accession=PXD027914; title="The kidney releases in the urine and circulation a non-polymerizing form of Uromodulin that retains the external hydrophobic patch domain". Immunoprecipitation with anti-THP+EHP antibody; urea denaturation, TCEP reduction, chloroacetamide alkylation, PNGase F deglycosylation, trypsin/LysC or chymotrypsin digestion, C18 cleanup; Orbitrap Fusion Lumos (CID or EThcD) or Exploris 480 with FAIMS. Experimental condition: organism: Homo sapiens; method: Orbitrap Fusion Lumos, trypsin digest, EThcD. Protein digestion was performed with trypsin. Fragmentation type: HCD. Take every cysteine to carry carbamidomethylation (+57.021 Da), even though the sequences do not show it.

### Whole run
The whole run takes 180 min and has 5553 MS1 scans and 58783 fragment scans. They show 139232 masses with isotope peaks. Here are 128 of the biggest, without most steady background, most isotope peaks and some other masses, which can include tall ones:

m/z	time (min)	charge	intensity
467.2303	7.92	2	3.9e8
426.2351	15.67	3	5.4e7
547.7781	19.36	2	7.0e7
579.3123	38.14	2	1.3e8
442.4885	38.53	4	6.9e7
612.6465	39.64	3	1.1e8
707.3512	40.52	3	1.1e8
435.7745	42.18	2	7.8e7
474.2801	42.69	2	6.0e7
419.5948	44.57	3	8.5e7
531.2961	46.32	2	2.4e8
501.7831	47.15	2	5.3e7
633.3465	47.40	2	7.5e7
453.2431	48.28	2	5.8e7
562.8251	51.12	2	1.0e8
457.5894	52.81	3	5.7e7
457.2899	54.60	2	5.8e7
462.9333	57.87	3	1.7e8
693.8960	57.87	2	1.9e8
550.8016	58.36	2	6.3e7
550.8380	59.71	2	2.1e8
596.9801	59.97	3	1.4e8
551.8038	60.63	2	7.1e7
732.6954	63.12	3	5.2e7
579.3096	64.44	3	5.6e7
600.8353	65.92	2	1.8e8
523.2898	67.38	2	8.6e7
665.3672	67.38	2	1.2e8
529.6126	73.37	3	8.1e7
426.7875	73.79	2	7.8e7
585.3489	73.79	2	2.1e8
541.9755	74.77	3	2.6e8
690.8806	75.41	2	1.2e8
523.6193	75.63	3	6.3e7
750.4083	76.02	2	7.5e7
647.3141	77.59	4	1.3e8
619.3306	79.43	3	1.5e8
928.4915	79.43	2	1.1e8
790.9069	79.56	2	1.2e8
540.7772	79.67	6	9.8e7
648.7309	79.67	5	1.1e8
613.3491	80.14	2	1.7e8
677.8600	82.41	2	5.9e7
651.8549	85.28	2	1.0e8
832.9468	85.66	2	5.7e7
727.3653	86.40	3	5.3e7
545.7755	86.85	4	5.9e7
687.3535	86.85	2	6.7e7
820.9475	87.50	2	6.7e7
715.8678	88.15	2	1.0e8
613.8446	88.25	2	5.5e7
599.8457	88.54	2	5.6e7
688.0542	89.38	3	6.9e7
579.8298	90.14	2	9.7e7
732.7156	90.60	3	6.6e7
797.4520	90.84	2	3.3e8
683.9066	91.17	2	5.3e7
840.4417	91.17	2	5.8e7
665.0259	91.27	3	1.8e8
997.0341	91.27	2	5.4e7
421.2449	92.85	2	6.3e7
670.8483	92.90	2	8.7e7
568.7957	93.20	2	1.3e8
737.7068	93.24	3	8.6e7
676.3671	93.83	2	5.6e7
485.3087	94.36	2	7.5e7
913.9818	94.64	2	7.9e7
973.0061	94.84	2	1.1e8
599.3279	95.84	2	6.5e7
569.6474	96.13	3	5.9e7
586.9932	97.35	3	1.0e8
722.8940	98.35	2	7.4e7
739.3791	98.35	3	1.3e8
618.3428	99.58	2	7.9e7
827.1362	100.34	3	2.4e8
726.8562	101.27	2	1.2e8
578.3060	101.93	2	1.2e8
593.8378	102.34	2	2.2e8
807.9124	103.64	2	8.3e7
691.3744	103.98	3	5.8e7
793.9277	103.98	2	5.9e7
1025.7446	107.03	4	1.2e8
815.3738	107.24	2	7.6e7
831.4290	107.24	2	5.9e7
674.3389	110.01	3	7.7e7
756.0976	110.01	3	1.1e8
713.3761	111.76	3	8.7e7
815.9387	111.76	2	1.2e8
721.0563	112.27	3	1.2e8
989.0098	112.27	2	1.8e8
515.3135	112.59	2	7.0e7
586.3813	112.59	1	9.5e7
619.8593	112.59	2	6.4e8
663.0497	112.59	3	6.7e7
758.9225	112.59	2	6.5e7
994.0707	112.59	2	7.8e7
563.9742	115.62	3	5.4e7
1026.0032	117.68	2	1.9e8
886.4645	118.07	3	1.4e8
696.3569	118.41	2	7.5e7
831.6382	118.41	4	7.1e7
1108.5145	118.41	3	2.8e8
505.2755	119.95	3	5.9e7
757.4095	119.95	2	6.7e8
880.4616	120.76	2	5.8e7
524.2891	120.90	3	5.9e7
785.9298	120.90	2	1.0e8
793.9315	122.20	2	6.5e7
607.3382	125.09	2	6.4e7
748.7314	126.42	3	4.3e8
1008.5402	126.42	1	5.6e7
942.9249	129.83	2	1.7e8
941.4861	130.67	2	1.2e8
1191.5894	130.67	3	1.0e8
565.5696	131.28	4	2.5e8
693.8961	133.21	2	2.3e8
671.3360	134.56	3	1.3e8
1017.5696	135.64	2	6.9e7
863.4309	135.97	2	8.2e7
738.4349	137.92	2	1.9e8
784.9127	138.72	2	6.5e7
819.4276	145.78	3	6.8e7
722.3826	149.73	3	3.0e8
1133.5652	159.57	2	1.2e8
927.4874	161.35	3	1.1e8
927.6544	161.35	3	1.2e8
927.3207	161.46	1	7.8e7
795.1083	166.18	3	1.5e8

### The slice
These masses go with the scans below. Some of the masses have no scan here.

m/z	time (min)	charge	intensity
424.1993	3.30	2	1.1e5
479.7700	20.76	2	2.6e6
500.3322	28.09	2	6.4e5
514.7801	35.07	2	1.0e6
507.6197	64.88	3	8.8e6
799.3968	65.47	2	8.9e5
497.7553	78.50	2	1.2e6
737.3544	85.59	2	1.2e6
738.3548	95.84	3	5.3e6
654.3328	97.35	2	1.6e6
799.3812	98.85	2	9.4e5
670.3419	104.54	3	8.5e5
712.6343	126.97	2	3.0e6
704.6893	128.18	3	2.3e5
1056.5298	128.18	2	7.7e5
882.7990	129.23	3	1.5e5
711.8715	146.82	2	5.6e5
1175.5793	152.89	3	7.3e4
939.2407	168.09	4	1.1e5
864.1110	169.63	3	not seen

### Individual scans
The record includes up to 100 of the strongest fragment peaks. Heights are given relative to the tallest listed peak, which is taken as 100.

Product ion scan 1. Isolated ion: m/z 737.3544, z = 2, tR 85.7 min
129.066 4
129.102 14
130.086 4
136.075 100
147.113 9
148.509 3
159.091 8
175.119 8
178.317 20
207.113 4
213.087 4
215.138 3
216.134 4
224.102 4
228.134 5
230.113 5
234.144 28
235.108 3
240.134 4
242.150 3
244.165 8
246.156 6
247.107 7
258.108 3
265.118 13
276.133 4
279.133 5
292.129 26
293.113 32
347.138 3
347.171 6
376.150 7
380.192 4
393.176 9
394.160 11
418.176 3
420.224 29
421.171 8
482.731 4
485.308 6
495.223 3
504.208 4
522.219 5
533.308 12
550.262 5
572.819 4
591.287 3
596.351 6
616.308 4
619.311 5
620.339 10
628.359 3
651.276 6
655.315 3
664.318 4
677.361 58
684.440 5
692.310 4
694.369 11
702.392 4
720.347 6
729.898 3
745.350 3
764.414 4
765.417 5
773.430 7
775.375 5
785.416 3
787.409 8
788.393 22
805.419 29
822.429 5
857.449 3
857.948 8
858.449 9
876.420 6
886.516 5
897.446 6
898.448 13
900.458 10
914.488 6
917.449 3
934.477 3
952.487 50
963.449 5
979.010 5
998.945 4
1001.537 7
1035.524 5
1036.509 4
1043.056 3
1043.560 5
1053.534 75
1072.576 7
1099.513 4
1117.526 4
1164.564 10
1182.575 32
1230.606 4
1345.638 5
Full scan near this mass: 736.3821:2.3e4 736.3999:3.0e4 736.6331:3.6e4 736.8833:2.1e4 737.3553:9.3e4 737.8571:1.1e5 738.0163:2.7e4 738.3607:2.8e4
Top candidate: GAYETFQGSLWSK, 0.99
Peaks accounted for: 136.08 (Imm-Y); 1053.53 (y9+); 677.36 (y6+); 952.49 (y8+); 1182.58 (y10+); 293.11 (int YE); 805.42 (y7+); 420.22 (y3+); 234.14 (y2+); 292.13 (b3+); 788.39 (y7-NH3+); 129.10 (y1-H2O+); 265.12 (int YE-CO); 533.31 (y4+); 394.16 (int YET); 620.34 (y5+); 1164.56 (y10-H2O+); 147.11 (y1+); 393.18 (a4+); 159.09 (Imm-W); 421.17 (b4+); 787.41 (y7-H2O+); 376.15 (int YET-H2O); 651.28 (b6-H2O+); 1035.52 (y9-H2O+); 522.22 (b5+); 1345.64 (y11+); 1036.51 (y9-NH3+); 276.13 (int FQ); 207.11 (int AY-CO); 129.07 (b2+); 664.32 (y11-H2O++); 504.21 (b5-H2O+); 130.09 (y1-NH3+); 216.13 (y2-H2O+); 934.48 (y8-H2O+); 235.11 (int AY)

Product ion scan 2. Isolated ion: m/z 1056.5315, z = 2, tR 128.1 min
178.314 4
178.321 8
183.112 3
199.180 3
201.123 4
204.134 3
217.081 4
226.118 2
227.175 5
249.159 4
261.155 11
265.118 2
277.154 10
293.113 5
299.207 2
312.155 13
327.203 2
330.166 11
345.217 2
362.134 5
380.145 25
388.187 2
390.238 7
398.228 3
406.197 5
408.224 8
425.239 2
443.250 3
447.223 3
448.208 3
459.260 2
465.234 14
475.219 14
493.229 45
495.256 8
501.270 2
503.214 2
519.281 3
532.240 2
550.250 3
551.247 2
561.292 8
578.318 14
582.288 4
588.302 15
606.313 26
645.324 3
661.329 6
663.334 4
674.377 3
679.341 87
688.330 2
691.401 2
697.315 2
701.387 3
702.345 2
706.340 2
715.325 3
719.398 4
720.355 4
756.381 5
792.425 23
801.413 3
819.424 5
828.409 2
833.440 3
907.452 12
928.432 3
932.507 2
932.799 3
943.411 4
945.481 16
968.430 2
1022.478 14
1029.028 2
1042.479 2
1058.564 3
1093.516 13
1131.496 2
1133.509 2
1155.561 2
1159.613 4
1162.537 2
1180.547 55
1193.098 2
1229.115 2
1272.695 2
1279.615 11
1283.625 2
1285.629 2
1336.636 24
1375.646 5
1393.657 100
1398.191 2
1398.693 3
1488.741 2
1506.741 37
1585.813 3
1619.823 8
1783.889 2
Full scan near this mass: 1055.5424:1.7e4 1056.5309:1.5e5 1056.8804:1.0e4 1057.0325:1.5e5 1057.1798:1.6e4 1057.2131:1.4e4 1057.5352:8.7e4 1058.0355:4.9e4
Top candidate: ISEYLIGGVSADDLPSSFGGK, 0.99
Peaks accounted for: 1393.66 (y15+); 679.34 (y7+); 1180.55 (y12+); 493.23 (b4+); 1506.74 (y16+); 606.31 (b5+); 380.15 (int SEY); 1336.64 (y14+); 792.43 (y8+); 588.30 (b5-H2O+); 578.32 (a5+); 1022.48 (y10+); 465.23 (a4+); 475.22 (b4-H2O+); 312.16 (b3-H2O+); 1093.52 (y11+); 907.45 (y9+); 330.17 (b3+); 1279.62 (y13+); 261.16 (y3+); 277.15 (int YL); 1619.82 (y17+); 495.26 (y5+); 408.22 (y4+); 390.24 (int YLI); 661.33 (y7-H2O+); 1375.65 (y15-H2O+); 406.20 (int EYL); 293.11 (int EY); 362.13 (int SEY-H2O); 227.18 (int LI); 719.40 (b6+); 201.12 (b2+); 582.29 (y6+); 249.16 (int YL-CO); 217.08 (int SE); 199.18 (int LI-CO); 833.44 (b8+); 701.39 (b6-H2O+); 204.13 (y2+); 801.41 (y17-H2O++); 183.11 (b2-H2O+); 519.28 (int EYLI); 1162.54 (y12-H2O+); 932.51 (b9+); 388.19 (int EYL-H2O); 265.12 (int EY-CO); 691.40 (a6+); 1488.74 (y16-H2O+); 327.20 (int IGGV); 688.33 (y15-H2O++)

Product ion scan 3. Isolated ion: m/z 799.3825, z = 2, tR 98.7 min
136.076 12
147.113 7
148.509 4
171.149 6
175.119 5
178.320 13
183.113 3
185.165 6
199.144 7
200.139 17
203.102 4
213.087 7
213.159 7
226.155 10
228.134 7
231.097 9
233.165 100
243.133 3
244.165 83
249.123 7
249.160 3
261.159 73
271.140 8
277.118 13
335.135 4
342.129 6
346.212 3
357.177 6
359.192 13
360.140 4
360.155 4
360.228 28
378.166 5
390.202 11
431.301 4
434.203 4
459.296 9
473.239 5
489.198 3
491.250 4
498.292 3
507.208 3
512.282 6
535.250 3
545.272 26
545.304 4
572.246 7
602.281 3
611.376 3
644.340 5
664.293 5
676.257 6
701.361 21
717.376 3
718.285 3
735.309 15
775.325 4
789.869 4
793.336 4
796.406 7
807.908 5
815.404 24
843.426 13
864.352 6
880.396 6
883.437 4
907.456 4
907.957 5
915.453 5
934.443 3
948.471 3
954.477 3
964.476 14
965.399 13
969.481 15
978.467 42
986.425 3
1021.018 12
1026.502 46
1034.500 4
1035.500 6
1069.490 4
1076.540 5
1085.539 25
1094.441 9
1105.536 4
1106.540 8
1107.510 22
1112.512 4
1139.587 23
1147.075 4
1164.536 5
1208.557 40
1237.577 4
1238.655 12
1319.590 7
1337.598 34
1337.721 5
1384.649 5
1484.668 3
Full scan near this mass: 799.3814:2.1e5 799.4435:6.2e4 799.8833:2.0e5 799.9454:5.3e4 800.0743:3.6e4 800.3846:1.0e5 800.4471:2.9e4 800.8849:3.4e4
Top candidate: LFETEYNGVWDPK, 0.99
Peaks accounted for: 233.17 (a2+); 244.17 (y2+); 261.16 (b2+); 978.47 (y8+); 1208.56 (y10+); 1337.60 (y11+); 545.27 (y4+); 815.40 (y7+); 1107.51 (y9+); 701.36 (y6+); 277.12 (int FE); 359.19 (y3+); 136.08 (Imm-Y); 390.20 (b3+); 226.16 (y2-H2O+); 231.10 (int ET); 271.14 (int NGV); 1319.59 (y11-H2O+); 213.09 (int DP); 249.12 (int FE-CO); 147.11 (y1+); 342.13 (int ETE-H2O); 378.17 (int FET); 473.24 (b4-H2O+); 644.34 (y5+); 360.16 (int FET-H2O); 434.20 (int YNGV); 491.25 (b4+); 203.10 (int ET-CO); 360.14 (int ETE); 335.14 (int YNG); 602.28 (b5-H2O+); 1484.67 (y12+); 507.21 (int FETE)

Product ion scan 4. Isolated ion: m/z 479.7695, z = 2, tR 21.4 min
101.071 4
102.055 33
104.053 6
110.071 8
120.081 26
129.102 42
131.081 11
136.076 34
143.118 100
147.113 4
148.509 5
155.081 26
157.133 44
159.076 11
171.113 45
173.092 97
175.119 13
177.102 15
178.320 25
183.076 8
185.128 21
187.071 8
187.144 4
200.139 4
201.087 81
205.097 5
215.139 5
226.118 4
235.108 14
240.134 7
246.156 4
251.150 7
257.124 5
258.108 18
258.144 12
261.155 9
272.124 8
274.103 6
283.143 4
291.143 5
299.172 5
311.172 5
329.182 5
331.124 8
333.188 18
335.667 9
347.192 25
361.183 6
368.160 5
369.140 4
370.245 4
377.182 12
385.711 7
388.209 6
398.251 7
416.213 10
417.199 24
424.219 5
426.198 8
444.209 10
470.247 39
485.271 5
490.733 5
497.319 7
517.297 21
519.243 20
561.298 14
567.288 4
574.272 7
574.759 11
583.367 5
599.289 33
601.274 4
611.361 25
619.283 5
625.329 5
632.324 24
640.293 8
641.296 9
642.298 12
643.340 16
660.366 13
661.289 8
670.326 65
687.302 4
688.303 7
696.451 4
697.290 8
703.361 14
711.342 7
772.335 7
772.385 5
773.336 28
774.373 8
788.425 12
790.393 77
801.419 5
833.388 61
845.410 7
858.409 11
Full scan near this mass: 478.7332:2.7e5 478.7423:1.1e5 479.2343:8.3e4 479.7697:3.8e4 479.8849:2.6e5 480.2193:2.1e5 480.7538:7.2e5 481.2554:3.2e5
Top candidate: AVQVTVGER, 0.65; other, 0.35
Peaks accounted for: 143.12 (a2+); 171.11 (b2+); 102.06 (Imm-E); 643.34 (y6-NH3+); 561.30 (y5+); 175.12 (y1+); 660.37 (y6+); 788.43 (y7+); 385.71 (y7-H2O++); 361.18 (y3+); 299.17 (b3+); 101.07 (Imm-Q)
Apparently also in the isolation window: AEAEGFYAEHSAR [z=3] - 201.09 (b2+); 246.16 (y2+); 272.12 (b3+); 333.19 (y3+); 470.25 (y4+); 599.29 (y5+); 670.33 (y6+); 833.39 (y7+)

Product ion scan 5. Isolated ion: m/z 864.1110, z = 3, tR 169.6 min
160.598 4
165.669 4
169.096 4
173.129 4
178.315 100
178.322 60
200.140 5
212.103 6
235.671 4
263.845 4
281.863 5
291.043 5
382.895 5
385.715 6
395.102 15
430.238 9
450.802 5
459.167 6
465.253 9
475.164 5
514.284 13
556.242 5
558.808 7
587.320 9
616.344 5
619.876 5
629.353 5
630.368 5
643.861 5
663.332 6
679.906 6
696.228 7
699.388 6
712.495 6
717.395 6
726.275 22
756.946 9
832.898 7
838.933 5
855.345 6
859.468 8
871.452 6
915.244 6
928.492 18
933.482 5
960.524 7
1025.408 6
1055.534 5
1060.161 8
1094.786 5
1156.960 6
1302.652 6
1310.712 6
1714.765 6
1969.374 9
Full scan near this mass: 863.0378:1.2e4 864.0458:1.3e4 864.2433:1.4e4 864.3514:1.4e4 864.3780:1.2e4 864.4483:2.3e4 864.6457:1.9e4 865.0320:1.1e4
Top candidate: unknown

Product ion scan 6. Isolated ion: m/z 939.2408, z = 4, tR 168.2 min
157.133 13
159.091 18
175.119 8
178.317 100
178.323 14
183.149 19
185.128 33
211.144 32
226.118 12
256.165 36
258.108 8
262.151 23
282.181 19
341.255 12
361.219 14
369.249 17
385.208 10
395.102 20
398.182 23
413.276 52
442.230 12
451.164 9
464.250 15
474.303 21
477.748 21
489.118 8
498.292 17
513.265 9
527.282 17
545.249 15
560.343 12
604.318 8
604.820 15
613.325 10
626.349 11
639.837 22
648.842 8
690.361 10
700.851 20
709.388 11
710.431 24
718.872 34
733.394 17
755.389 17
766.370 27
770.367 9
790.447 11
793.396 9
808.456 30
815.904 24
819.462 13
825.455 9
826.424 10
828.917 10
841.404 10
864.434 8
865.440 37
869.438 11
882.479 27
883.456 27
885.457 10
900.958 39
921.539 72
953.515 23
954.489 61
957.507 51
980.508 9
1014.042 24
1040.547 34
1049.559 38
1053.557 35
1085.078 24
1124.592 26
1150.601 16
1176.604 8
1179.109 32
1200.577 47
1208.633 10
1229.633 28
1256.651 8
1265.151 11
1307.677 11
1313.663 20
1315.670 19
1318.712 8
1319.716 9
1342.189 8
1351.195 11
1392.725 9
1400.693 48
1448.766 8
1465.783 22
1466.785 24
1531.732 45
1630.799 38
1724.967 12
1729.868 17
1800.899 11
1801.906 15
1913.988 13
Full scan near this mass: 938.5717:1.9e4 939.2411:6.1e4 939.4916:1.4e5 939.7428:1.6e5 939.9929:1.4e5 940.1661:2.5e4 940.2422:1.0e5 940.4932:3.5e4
Top candidate: IAALEGAEQAVATATGMAAILAVVMSLCSAGDHVLVSR, 0.99
Peaks accounted for: 954.49 (b10+); 957.51 (y18++); 1400.69 (y13+); 1200.58 (y11+); 1531.73 (y14+); 900.96 (y17++); 1630.80 (y15+); 1049.56 (y20++); 865.44 (y16++); 256.17 (b3+); 1053.56 (b11+); 1040.55 (y10+); 185.13 (b2+); 1179.11 (y23++); 1229.63 (y24++); 882.48 (y8+); 766.37 (y14++); 883.46 (b9+); 1124.59 (b12+); 1085.08 (y21++); 1014.04 (y19++); 710.43 (y6+); 815.90 (y15++); 953.52 (y9+); 262.15 (y2+); 474.30 (y4+); 1313.66 (y12+); 700.85 (y13++); 1315.67 (y26++); 755.39 (b8+); 369.25 (b4+); 498.29 (b5+); 1729.87 (y16+); 1150.60 (y22++); 1801.91 (y17+ 13C); 361.22 (y3+); 1913.99 (y18+); 157.13 (a2+); 341.26 (a4+); 1800.90 (y17+); 1265.15 (y25++); 1351.20 (y27++); 626.35 (b7+); 385.21 (int AALE); 825.46 (y7+); 1342.19 (y27-H2O++); 258.11 (int EQ); 175.12 (y1+)

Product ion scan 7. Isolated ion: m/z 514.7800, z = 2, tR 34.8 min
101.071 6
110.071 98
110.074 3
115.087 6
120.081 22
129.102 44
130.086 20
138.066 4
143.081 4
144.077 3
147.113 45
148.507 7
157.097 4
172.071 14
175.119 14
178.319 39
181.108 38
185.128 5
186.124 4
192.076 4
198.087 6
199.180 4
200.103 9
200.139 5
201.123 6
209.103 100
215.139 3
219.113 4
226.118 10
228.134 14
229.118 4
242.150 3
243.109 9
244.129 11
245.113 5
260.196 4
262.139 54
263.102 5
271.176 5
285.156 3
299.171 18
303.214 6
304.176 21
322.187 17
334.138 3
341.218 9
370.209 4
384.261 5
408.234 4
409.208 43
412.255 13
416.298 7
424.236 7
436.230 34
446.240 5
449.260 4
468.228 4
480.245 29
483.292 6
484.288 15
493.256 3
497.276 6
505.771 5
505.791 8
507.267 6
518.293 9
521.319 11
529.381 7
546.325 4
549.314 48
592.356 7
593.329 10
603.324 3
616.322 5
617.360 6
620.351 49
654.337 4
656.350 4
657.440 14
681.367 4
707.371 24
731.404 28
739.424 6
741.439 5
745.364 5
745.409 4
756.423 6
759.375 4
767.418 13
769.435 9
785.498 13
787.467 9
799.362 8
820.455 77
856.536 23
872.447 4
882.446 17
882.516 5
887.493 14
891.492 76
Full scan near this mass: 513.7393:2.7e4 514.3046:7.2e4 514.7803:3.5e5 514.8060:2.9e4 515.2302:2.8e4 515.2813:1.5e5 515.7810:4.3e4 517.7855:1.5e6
Top candidate: HAINIAFDK, 0.99
Peaks accounted for: 209.10 (b2+); 110.07 (Imm-H); 820.46 (y7+); 891.49 (y8+); 262.14 (y2+); 620.35 (b6+); 549.31 (b5+); 147.11 (y1+); 129.10 (y1-H2O+); 409.21 (y3+); 181.11 (a2+); 436.23 (b4+); 480.25 (y4+); 707.37 (y6+); 120.08 (Imm-F); 304.18 (b3-H2O+); 130.09 (y1-NH3+); 299.17 (int AIN); 322.19 (b3+); 882.45 (b8+); 228.13 (int IN); 412.26 (int AINI); 767.42 (b7+); 244.13 (y2-H2O+); 521.32 (a5+); 593.33 (y5+); 341.22 (int INI); 592.36 (a6+); 739.42 (a7+); 263.10 (int FD); 446.24 (int NIAF); 245.11 (y2-NH3+); 505.77 (prec-H2O++); 185.13 (int AI); 200.14 (int IN-CO); 408.23 (a4+); 219.11 (int AF); 334.14 (int AFD); 603.32 (b6-NH3+)

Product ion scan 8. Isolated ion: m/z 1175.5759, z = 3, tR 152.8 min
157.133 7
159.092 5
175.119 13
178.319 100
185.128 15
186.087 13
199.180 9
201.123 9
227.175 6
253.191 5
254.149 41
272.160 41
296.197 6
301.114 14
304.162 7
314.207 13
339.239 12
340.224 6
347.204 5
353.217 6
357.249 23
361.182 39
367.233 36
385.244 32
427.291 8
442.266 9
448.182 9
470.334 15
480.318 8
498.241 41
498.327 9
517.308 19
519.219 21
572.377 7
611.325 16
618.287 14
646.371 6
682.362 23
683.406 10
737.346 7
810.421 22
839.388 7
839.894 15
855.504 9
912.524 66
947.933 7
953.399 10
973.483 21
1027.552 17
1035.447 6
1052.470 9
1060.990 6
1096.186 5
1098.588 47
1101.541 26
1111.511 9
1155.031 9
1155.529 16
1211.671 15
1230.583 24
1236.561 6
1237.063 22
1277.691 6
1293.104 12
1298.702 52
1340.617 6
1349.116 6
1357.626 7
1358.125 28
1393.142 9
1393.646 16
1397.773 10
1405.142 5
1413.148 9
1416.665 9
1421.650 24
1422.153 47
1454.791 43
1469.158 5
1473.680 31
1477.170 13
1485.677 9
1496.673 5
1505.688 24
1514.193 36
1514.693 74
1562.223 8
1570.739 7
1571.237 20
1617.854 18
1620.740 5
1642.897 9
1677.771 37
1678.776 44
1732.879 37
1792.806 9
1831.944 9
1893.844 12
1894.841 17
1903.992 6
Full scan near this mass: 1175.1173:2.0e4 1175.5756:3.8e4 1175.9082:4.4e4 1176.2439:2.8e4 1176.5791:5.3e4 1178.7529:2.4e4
Top candidate: LASLLGQGAELYSTNLTDGFGWEQYQALHGER, 0.99
Peaks accounted for: 1514.69 (y27++ 13C); 1422.15 (y25++ 13C); 1678.78 (y14+ 13C); 254.15 (b3-H2O+); 498.24 (y4+); 272.16 (b3+); 361.18 (y3+); 1677.77 (y14+); 1514.19 (y27++); 367.23 (b4-H2O+); 385.24 (b4+); 1473.68 (y12+); 1101.54 (y9+); 1230.58 (y10+); 1421.65 (y25++); 1505.69 (y27-NH3++); 682.36 (y6+); 357.25 (a4+); 810.42 (y7+); 973.48 (y8+); 1571.24 (y28++ 13C); 1894.84 (y16+ 13C); 1393.65 (y24++ 13C); 1155.53 (y20++ 13C); 611.33 (y5+); 185.13 (b2+); 470.33 (a5+); 175.12 (y1+); 1477.17 (y26-NH3++); 314.21 (int SLL); 186.09 (int GQ); 1293.10 (y22++); 1893.84 (y16+); 683.41 (b7+); 201.12 (int SL); 199.18 (int LL-CO); 1413.15 (y25-NH3++); 498.33 (b5+); 1111.51 (y19++); 1485.68 (y26++); 1792.81 (y15+); 1416.67 (y11+); 1155.03 (y20++); 1393.14 (y24++); 1052.47 (y18-NH3++); 480.32 (b5-H2O+); 1562.22 (y28-NH3++); 839.39 (y14++); 1570.74 (y28++); 304.16 (y2+); 1357.63 (y23++); 737.35 (y12++); 157.13 (a2+); 227.18 (int LL); 1349.12 (y23-NH3++); 1236.56 (y21++); 296.20 (int SLL-H2O); 1060.99 (y18++); 159.09 (Imm-W); 1620.74 (y13+)

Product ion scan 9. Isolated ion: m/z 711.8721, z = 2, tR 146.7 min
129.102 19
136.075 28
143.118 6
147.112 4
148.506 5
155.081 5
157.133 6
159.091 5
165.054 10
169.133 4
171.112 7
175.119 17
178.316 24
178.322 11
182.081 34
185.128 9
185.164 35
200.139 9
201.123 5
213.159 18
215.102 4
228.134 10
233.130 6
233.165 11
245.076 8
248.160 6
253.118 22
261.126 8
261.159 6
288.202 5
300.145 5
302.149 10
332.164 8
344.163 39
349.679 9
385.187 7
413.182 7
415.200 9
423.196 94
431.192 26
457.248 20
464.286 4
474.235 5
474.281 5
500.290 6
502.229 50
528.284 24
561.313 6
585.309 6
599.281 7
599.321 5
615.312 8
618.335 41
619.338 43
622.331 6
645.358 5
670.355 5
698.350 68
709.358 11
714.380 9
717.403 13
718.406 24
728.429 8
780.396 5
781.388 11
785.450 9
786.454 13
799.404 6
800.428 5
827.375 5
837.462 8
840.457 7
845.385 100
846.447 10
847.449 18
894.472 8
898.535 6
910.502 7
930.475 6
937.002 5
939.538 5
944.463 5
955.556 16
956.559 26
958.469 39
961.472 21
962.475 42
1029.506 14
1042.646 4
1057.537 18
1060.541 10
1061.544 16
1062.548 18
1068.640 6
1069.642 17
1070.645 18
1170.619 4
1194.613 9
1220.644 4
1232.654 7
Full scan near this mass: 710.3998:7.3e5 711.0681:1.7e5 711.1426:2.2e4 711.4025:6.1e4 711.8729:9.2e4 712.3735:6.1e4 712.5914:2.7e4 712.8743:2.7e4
Top candidate: LVPGFEAPVM(ox)LAY, 0.80; other, 0.20
Peaks accounted for: 185.16 (a2+); 182.08 (y1+); 136.08 (Imm-Y); 253.12 (y2+); 213.16 (b2+); 1057.54 (b10+); 709.36 (y6+); 714.38 (b7+); 910.50 (b9+); 780.40 (y7+); 645.36 (y6-CH4SO+); 1170.62 (b11+)

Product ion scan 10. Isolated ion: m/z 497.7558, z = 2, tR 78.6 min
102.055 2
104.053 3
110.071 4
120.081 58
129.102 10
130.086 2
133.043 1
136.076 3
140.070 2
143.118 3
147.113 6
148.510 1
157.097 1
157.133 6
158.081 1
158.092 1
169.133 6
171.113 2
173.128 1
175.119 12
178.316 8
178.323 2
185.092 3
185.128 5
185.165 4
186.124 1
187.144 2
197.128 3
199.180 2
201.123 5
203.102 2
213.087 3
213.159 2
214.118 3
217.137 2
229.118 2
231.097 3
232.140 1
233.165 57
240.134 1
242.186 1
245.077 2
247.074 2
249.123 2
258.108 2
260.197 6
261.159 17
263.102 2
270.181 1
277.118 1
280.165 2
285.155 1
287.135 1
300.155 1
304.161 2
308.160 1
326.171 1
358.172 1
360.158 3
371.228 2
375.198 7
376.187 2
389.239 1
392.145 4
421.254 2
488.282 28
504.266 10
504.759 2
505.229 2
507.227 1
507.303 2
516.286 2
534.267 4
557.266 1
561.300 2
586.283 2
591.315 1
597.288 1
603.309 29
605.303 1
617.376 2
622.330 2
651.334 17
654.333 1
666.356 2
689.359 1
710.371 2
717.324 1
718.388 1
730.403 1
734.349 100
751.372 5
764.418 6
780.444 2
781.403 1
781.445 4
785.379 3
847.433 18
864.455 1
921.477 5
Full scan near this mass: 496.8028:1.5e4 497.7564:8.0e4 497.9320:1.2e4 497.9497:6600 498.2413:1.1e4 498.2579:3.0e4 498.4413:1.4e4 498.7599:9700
Top candidate: FLMDLAER, 0.99
Peaks accounted for: 734.35 (y6+); 120.08 (Imm-F); 233.17 (a2+); 603.31 (y5+); 488.28 (y4+); 847.43 (y7+); 261.16 (b2+); 175.12 (y1+); 375.20 (y3+); 157.13 (int LA-CO); 185.13 (int LA); 201.12 (int DL-CO); 104.05 (Imm-M); 360.16 (int LMD); 102.06 (Imm-E); 229.12 (int DL); 247.07 (int MD); 586.28 (y5-NH3+); 304.16 (y2+); 287.14 (y2-NH3+); 300.16 (int DLA); 717.32 (y6-NH3+); 358.17 (y3-NH3+); 507.23 (b4+); 158.09 (y1-NH3+)

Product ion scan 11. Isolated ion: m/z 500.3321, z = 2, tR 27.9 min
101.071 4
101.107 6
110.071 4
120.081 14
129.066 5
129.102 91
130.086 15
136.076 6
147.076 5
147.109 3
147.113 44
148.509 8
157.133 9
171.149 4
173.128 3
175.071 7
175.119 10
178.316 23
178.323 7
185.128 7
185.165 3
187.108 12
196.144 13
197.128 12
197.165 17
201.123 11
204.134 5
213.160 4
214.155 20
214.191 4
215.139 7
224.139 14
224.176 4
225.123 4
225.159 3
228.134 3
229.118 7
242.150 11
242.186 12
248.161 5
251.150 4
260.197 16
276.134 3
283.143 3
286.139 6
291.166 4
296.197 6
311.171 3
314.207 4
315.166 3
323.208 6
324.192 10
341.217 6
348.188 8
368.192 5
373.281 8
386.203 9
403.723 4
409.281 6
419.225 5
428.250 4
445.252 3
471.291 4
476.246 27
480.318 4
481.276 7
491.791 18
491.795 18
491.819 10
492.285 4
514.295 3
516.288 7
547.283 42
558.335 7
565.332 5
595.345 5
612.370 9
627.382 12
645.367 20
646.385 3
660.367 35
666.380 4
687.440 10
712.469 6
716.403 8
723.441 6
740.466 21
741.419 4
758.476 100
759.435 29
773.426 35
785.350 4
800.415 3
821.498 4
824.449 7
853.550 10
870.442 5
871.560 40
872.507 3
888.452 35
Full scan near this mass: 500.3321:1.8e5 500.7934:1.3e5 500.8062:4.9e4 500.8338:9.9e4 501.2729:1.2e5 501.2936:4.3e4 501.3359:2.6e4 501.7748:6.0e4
Top candidate: KIANSILIK, 0.99
Peaks accounted for: 758.48 (y7+); 129.10 (y1-H2O+); 147.11 (y1+); 871.56 (y8+); 740.47 (b7+); 260.20 (y2+); 130.09 (y1-NH3+); 242.19 (b2+); 627.38 (b6+); 491.82 (prec-NH3++); 853.55 (b8+); 687.44 (y6+); 386.20 (int IANS); 373.28 (y3+); 723.44 (b7-NH3+); 101.11 (a1+); 296.20 (b3-NH3+); 712.47 (a7+); 314.21 (int SIL); 214.19 (a2+); 224.18 (b2-H2O+); 428.25 (int NSIL); 225.16 (b2-NH3+); 514.30 (b5+); 315.17 (int NSI)
Apparently also in the isolation window: QLVLAGAGSGK [z=2] - 204.13 (y2+); 242.15 (b2+); 291.17 (y3+); 341.22 (b3+); 348.19 (y4+); 419.23 (y5+); 476.25 (y6+); 547.28 (y7+); 660.37 (y8+); 759.44 (y9+)

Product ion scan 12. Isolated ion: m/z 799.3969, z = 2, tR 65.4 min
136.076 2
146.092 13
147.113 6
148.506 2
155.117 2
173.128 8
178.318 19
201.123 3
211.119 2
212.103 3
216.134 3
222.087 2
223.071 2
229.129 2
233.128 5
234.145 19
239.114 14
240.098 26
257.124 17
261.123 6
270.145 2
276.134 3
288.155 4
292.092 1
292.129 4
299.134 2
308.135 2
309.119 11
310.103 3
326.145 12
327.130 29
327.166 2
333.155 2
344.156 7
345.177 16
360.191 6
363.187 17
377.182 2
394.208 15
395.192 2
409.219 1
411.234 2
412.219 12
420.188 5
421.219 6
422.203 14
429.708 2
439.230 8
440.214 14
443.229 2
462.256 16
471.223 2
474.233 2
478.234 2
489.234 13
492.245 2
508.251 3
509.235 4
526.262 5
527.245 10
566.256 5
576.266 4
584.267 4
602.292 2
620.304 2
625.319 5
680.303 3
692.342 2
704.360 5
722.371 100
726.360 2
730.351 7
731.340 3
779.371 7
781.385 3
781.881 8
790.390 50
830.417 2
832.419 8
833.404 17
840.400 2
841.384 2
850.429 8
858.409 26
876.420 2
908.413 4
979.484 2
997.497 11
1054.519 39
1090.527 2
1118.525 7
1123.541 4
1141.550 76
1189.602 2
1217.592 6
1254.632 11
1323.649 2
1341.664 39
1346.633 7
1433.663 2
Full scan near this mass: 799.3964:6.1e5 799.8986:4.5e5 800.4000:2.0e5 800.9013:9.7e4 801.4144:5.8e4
Top candidate: QQSISGFQPYVESK, 0.99
Peaks accounted for: 722.37 (y6+); 1141.55 (y10+); 790.39 (prec-H2O++); 1054.52 (y9+); 1341.66 (y12+); 327.13 (b3-NH3+); 240.10 (b2-NH3+); 858.41 (b8-H2O+); 234.15 (y2+); 363.19 (y3+); 257.12 (b2+); 833.40 (y7-NH3+); 462.26 (y4+); 345.18 (y3-H2O+); 440.21 (b4-NH3+); 239.11 (b2-H2O+); 489.23 (int PYVE); 326.15 (b3-H2O+); 1254.63 (y11+); 997.50 (y8+); 527.25 (b5-NH3+); 173.13 (int SI-CO); 832.42 (y7-H2O+); 439.23 (b4-H2O+); 850.43 (y7+); 344.16 (b3+); 1118.53 (b10-H2O+); 1346.63 (b12-H2O+); 730.35 (b7-H2O+); 261.12 (int PY); 1217.59 (b11-H2O+); 147.11 (y1+); 360.19 (int PYV); 704.36 (y6-H2O+); 233.13 (int PY-CO); 625.32 (y5+); 420.19 (int SGFQ); 526.26 (b5-H2O+); 1123.54 (y10-H2O+); 288.16 (int SIS); 292.13 (int SGF); 576.27 (int PYVES); 584.27 (b6-NH3+); 201.12 (int SI); 731.34 (b7-NH3+); 216.13 (y2-H2O+); 276.13 (int FQ); 333.16 (int GFQ); 979.48 (y8-H2O+); 726.36 (y13-H2O++); 876.42 (b8+); 270.15 (int SIS-H2O); 1323.65 (y12-H2O+); 1433.66 (b13-H2O+); 229.13 (a2+); 136.08 (Imm-Y)

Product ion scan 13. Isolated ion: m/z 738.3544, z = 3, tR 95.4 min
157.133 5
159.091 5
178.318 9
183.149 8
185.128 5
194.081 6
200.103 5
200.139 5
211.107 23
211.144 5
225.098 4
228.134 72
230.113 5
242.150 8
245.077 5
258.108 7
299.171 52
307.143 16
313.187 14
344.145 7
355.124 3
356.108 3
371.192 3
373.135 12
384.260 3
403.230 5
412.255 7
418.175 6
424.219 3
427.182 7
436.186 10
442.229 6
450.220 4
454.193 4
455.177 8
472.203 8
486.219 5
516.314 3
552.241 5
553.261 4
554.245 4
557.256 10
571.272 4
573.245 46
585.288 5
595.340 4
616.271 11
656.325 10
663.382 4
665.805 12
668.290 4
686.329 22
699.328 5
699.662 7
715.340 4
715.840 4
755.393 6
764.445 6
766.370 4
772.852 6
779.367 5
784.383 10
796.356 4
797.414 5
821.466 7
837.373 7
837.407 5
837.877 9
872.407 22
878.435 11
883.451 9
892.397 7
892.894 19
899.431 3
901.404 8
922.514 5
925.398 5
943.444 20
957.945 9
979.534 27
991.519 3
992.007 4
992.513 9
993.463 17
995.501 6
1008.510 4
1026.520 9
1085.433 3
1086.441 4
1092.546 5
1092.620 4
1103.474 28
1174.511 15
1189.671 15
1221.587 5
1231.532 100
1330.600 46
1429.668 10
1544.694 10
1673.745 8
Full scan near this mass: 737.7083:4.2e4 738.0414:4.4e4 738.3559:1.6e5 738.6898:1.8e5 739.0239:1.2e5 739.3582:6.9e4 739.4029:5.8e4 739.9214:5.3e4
Top candidate: VQALQEDVVGACAWIHECK, 0.99
Peaks accounted for: 1231.53 (y10+); 228.13 (b2+); 299.17 (b3+); 573.25 (y4+); 1330.60 (y11+); 1103.47 (y8+); 211.11 (b2-NH3+); 686.33 (y5+); 872.41 (y6+); 943.44 (y7+); 892.89 (y15-NH3++); 993.46 (y17++); 307.14 (y2+); 1174.51 (y9+); 313.19 (int QAL); 373.14 (int QED); 665.81 (y11++); 616.27 (y10++); 1429.67 (y12+); 436.19 (y3+); 784.38 (b7+); 1544.69 (y13+); 837.88 (y14++ 13C); 883.45 (b8+); 957.95 (y16++); 472.20 (int QEDV); 242.15 (int LQ); 901.40 (y15++); 1673.75 (y14+); 344.15 (int EDV); 837.37 (y14++); 258.11 (int QE); 412.26 (b4+); 892.40 (y15-H2O++); 418.18 (y3-H2O+); 772.85 (y13++); 442.23 (int ALQE); 157.13 (int AL-CO); 245.08 (int ED); 230.11 (int QE-CO); 486.22 (int LQED); 159.09 (Imm-W); 200.10 (int QA); 200.14 (a2+); 185.13 (int AL); 552.24 (y8++); 715.84 (y12++ 13C); 766.37 (b7-H2O+); 715.34 (y12++); 1086.44 (y8-NH3+); 371.19 (int LQE); 384.26 (a4+); 355.12 (int QED-H2O)

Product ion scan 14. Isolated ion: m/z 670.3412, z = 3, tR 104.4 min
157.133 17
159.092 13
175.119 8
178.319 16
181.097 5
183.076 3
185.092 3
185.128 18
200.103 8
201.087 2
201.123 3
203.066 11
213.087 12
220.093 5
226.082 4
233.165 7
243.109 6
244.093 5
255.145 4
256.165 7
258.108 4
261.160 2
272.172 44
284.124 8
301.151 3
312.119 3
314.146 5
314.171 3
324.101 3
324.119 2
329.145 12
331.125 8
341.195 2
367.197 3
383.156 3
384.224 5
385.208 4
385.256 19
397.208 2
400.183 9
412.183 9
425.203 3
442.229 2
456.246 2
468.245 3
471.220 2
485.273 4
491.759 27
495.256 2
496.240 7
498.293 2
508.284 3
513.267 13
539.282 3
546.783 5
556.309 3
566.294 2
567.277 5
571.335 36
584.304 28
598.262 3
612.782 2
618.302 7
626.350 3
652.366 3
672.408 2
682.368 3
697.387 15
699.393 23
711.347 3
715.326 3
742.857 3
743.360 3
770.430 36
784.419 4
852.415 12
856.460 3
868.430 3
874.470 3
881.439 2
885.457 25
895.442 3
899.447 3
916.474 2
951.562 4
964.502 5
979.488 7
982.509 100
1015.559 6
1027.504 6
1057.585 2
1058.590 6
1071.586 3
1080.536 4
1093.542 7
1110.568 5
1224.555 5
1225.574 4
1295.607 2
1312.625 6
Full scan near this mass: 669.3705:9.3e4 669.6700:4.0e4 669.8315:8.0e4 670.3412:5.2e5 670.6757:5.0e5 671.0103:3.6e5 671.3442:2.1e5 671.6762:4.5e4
Top candidate: NDVTLIDAGQAHGQ(deam)LVNSR, 0.20; NDVTLIDAGQAHGQLVN(deam)SR, 0.10; other, 0.70
Fragments explained for the leading candidate: 982.51 (y9+); 584.30 (y11++); 491.76 (y9++); 329.15 (b3+); 412.18 (b4-H2O+); 175.12 (y1+); 1093.54 (y10-NH3+); 618.30 (b12++); 1027.50 (b10+); 964.50 (y9-H2O+); 546.78 (y10-H2O++); 1110.57 (y10+); 244.09 (int DAG); 1080.54 (b11-H2O+); 899.45 (b9+); 711.35 (b14++); 312.12 (b3-NH3+); 301.15 (a3+); 456.25 (y8++); 881.44 (b9-H2O+)

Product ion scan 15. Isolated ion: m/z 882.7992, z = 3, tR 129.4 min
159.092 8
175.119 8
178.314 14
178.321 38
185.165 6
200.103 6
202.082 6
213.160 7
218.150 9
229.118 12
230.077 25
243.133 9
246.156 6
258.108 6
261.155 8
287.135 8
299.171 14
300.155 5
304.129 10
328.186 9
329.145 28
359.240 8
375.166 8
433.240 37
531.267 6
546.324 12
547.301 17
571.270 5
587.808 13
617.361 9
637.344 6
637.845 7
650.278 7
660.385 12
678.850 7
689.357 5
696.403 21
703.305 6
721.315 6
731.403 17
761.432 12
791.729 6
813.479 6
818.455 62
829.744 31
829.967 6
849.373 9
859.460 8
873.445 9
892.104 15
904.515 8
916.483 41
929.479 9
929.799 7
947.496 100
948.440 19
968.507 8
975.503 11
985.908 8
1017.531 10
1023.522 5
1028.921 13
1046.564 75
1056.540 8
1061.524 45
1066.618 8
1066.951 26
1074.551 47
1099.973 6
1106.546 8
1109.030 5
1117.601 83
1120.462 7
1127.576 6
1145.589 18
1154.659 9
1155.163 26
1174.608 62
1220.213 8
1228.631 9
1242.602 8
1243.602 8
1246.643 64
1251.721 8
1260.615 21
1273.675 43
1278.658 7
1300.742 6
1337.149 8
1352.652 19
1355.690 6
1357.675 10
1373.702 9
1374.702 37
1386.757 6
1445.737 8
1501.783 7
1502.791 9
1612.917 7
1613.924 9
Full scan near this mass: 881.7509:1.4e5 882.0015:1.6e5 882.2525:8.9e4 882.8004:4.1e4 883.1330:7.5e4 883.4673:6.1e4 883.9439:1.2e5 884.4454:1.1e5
Top candidate: LDGEAPHEVLLVLDAGTGQNAISQAK, 0.70; LDADAPHEVLLVLDAGTGQNAISQAK, 0.20
Fragments explained for the leading candidate: 1174.61 (b11+); 1074.55 (y11+); 1061.52 (b10+); 1273.68 (b12+); 916.48 (y9+); 433.24 (y4+); 1260.62 (y13+); 948.44 (b9+); 1145.59 (y12+); 731.40 (y7+); 299.17 (int NAI); 587.81 (b11++); 546.32 (y5+); 229.12 (b2+); 1017.53 (y10+); 617.36 (y6+); 1373.70 (y14+); 328.19 (int VLD); 849.37 (b8+); 1502.79 (b14+ 13C); 218.15 (y2+); 1243.60 (y13-H2O+ 13C); 287.14 (int TGQ); 1242.60 (y13-H2O+); 859.46 (y8+); 1056.54 (y11-H2O+); 637.85 (b12++ 13C); 1501.78 (b14+); 1355.69 (y14-H2O+); 637.34 (b12++); 1127.58 (y12-H2O+); 258.11 (int GEA); 1386.76 (b13+); 531.27 (b10++); 300.16 (int LDA)

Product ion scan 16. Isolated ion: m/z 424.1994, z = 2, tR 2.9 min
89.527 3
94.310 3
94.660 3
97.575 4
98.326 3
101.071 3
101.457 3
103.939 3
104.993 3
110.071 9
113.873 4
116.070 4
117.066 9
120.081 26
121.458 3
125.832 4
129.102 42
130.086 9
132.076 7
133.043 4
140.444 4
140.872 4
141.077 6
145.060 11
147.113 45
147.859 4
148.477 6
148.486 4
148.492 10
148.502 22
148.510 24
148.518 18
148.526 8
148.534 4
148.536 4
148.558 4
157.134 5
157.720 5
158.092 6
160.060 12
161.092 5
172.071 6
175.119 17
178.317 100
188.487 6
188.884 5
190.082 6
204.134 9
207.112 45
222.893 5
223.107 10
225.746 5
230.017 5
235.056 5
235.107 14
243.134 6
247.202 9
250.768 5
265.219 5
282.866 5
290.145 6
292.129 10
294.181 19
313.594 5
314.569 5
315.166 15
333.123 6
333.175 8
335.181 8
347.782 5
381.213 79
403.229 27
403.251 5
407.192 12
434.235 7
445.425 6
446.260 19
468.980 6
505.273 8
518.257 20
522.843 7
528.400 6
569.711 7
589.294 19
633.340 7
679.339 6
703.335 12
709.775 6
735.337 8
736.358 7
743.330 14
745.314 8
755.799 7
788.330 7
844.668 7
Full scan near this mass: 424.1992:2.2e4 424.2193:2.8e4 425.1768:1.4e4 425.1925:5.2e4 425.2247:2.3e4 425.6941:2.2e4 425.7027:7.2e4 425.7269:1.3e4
Top candidate: SGNADLDR, 0.90
Peaks accounted for: 403.23 (y3+); 518.26 (y4+); 589.29 (y5+); 175.12 (y1+); 743.33 (y7-NH3+); 703.34 (y6+); 145.06 (b2+); 117.07 (a2+); 290.15 (y2+); 158.09 (y1-NH3+)

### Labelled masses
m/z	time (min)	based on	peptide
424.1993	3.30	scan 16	SGNADLDR
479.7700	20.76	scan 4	AVQVTVGER (uncertain)
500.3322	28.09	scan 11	KIANSILIK
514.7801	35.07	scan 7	HAINIAFDK
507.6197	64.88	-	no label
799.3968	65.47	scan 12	QQSISGFQPYVESK
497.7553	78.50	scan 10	FLMDLAER
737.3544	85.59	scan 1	GAYETFQGSLWSK
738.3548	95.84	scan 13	VQALQEDVVGACAWIHECK
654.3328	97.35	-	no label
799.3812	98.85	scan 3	LFETEYNGVWDPK
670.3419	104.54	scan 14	NDVTLIDAGQAHGQ(deam)LVNSR (only a guess)
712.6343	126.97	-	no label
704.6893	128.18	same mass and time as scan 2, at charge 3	ISEYLIGGVSADDLPSSFGGK
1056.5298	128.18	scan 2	ISEYLIGGVSADDLPSSFGGK
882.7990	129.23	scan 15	LDGEAPHEVLLVLDAGTGQNAISQAK (uncertain)
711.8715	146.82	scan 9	LVPGFEAPVM(ox)LAY (uncertain)
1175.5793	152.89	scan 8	LASLLGQGAELYSTNLTDGFGWEQYQALHGER
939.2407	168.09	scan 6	IAALEGAEQAVATATGMAAILAVVMSLCSAGDHVLVSR
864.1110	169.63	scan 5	no label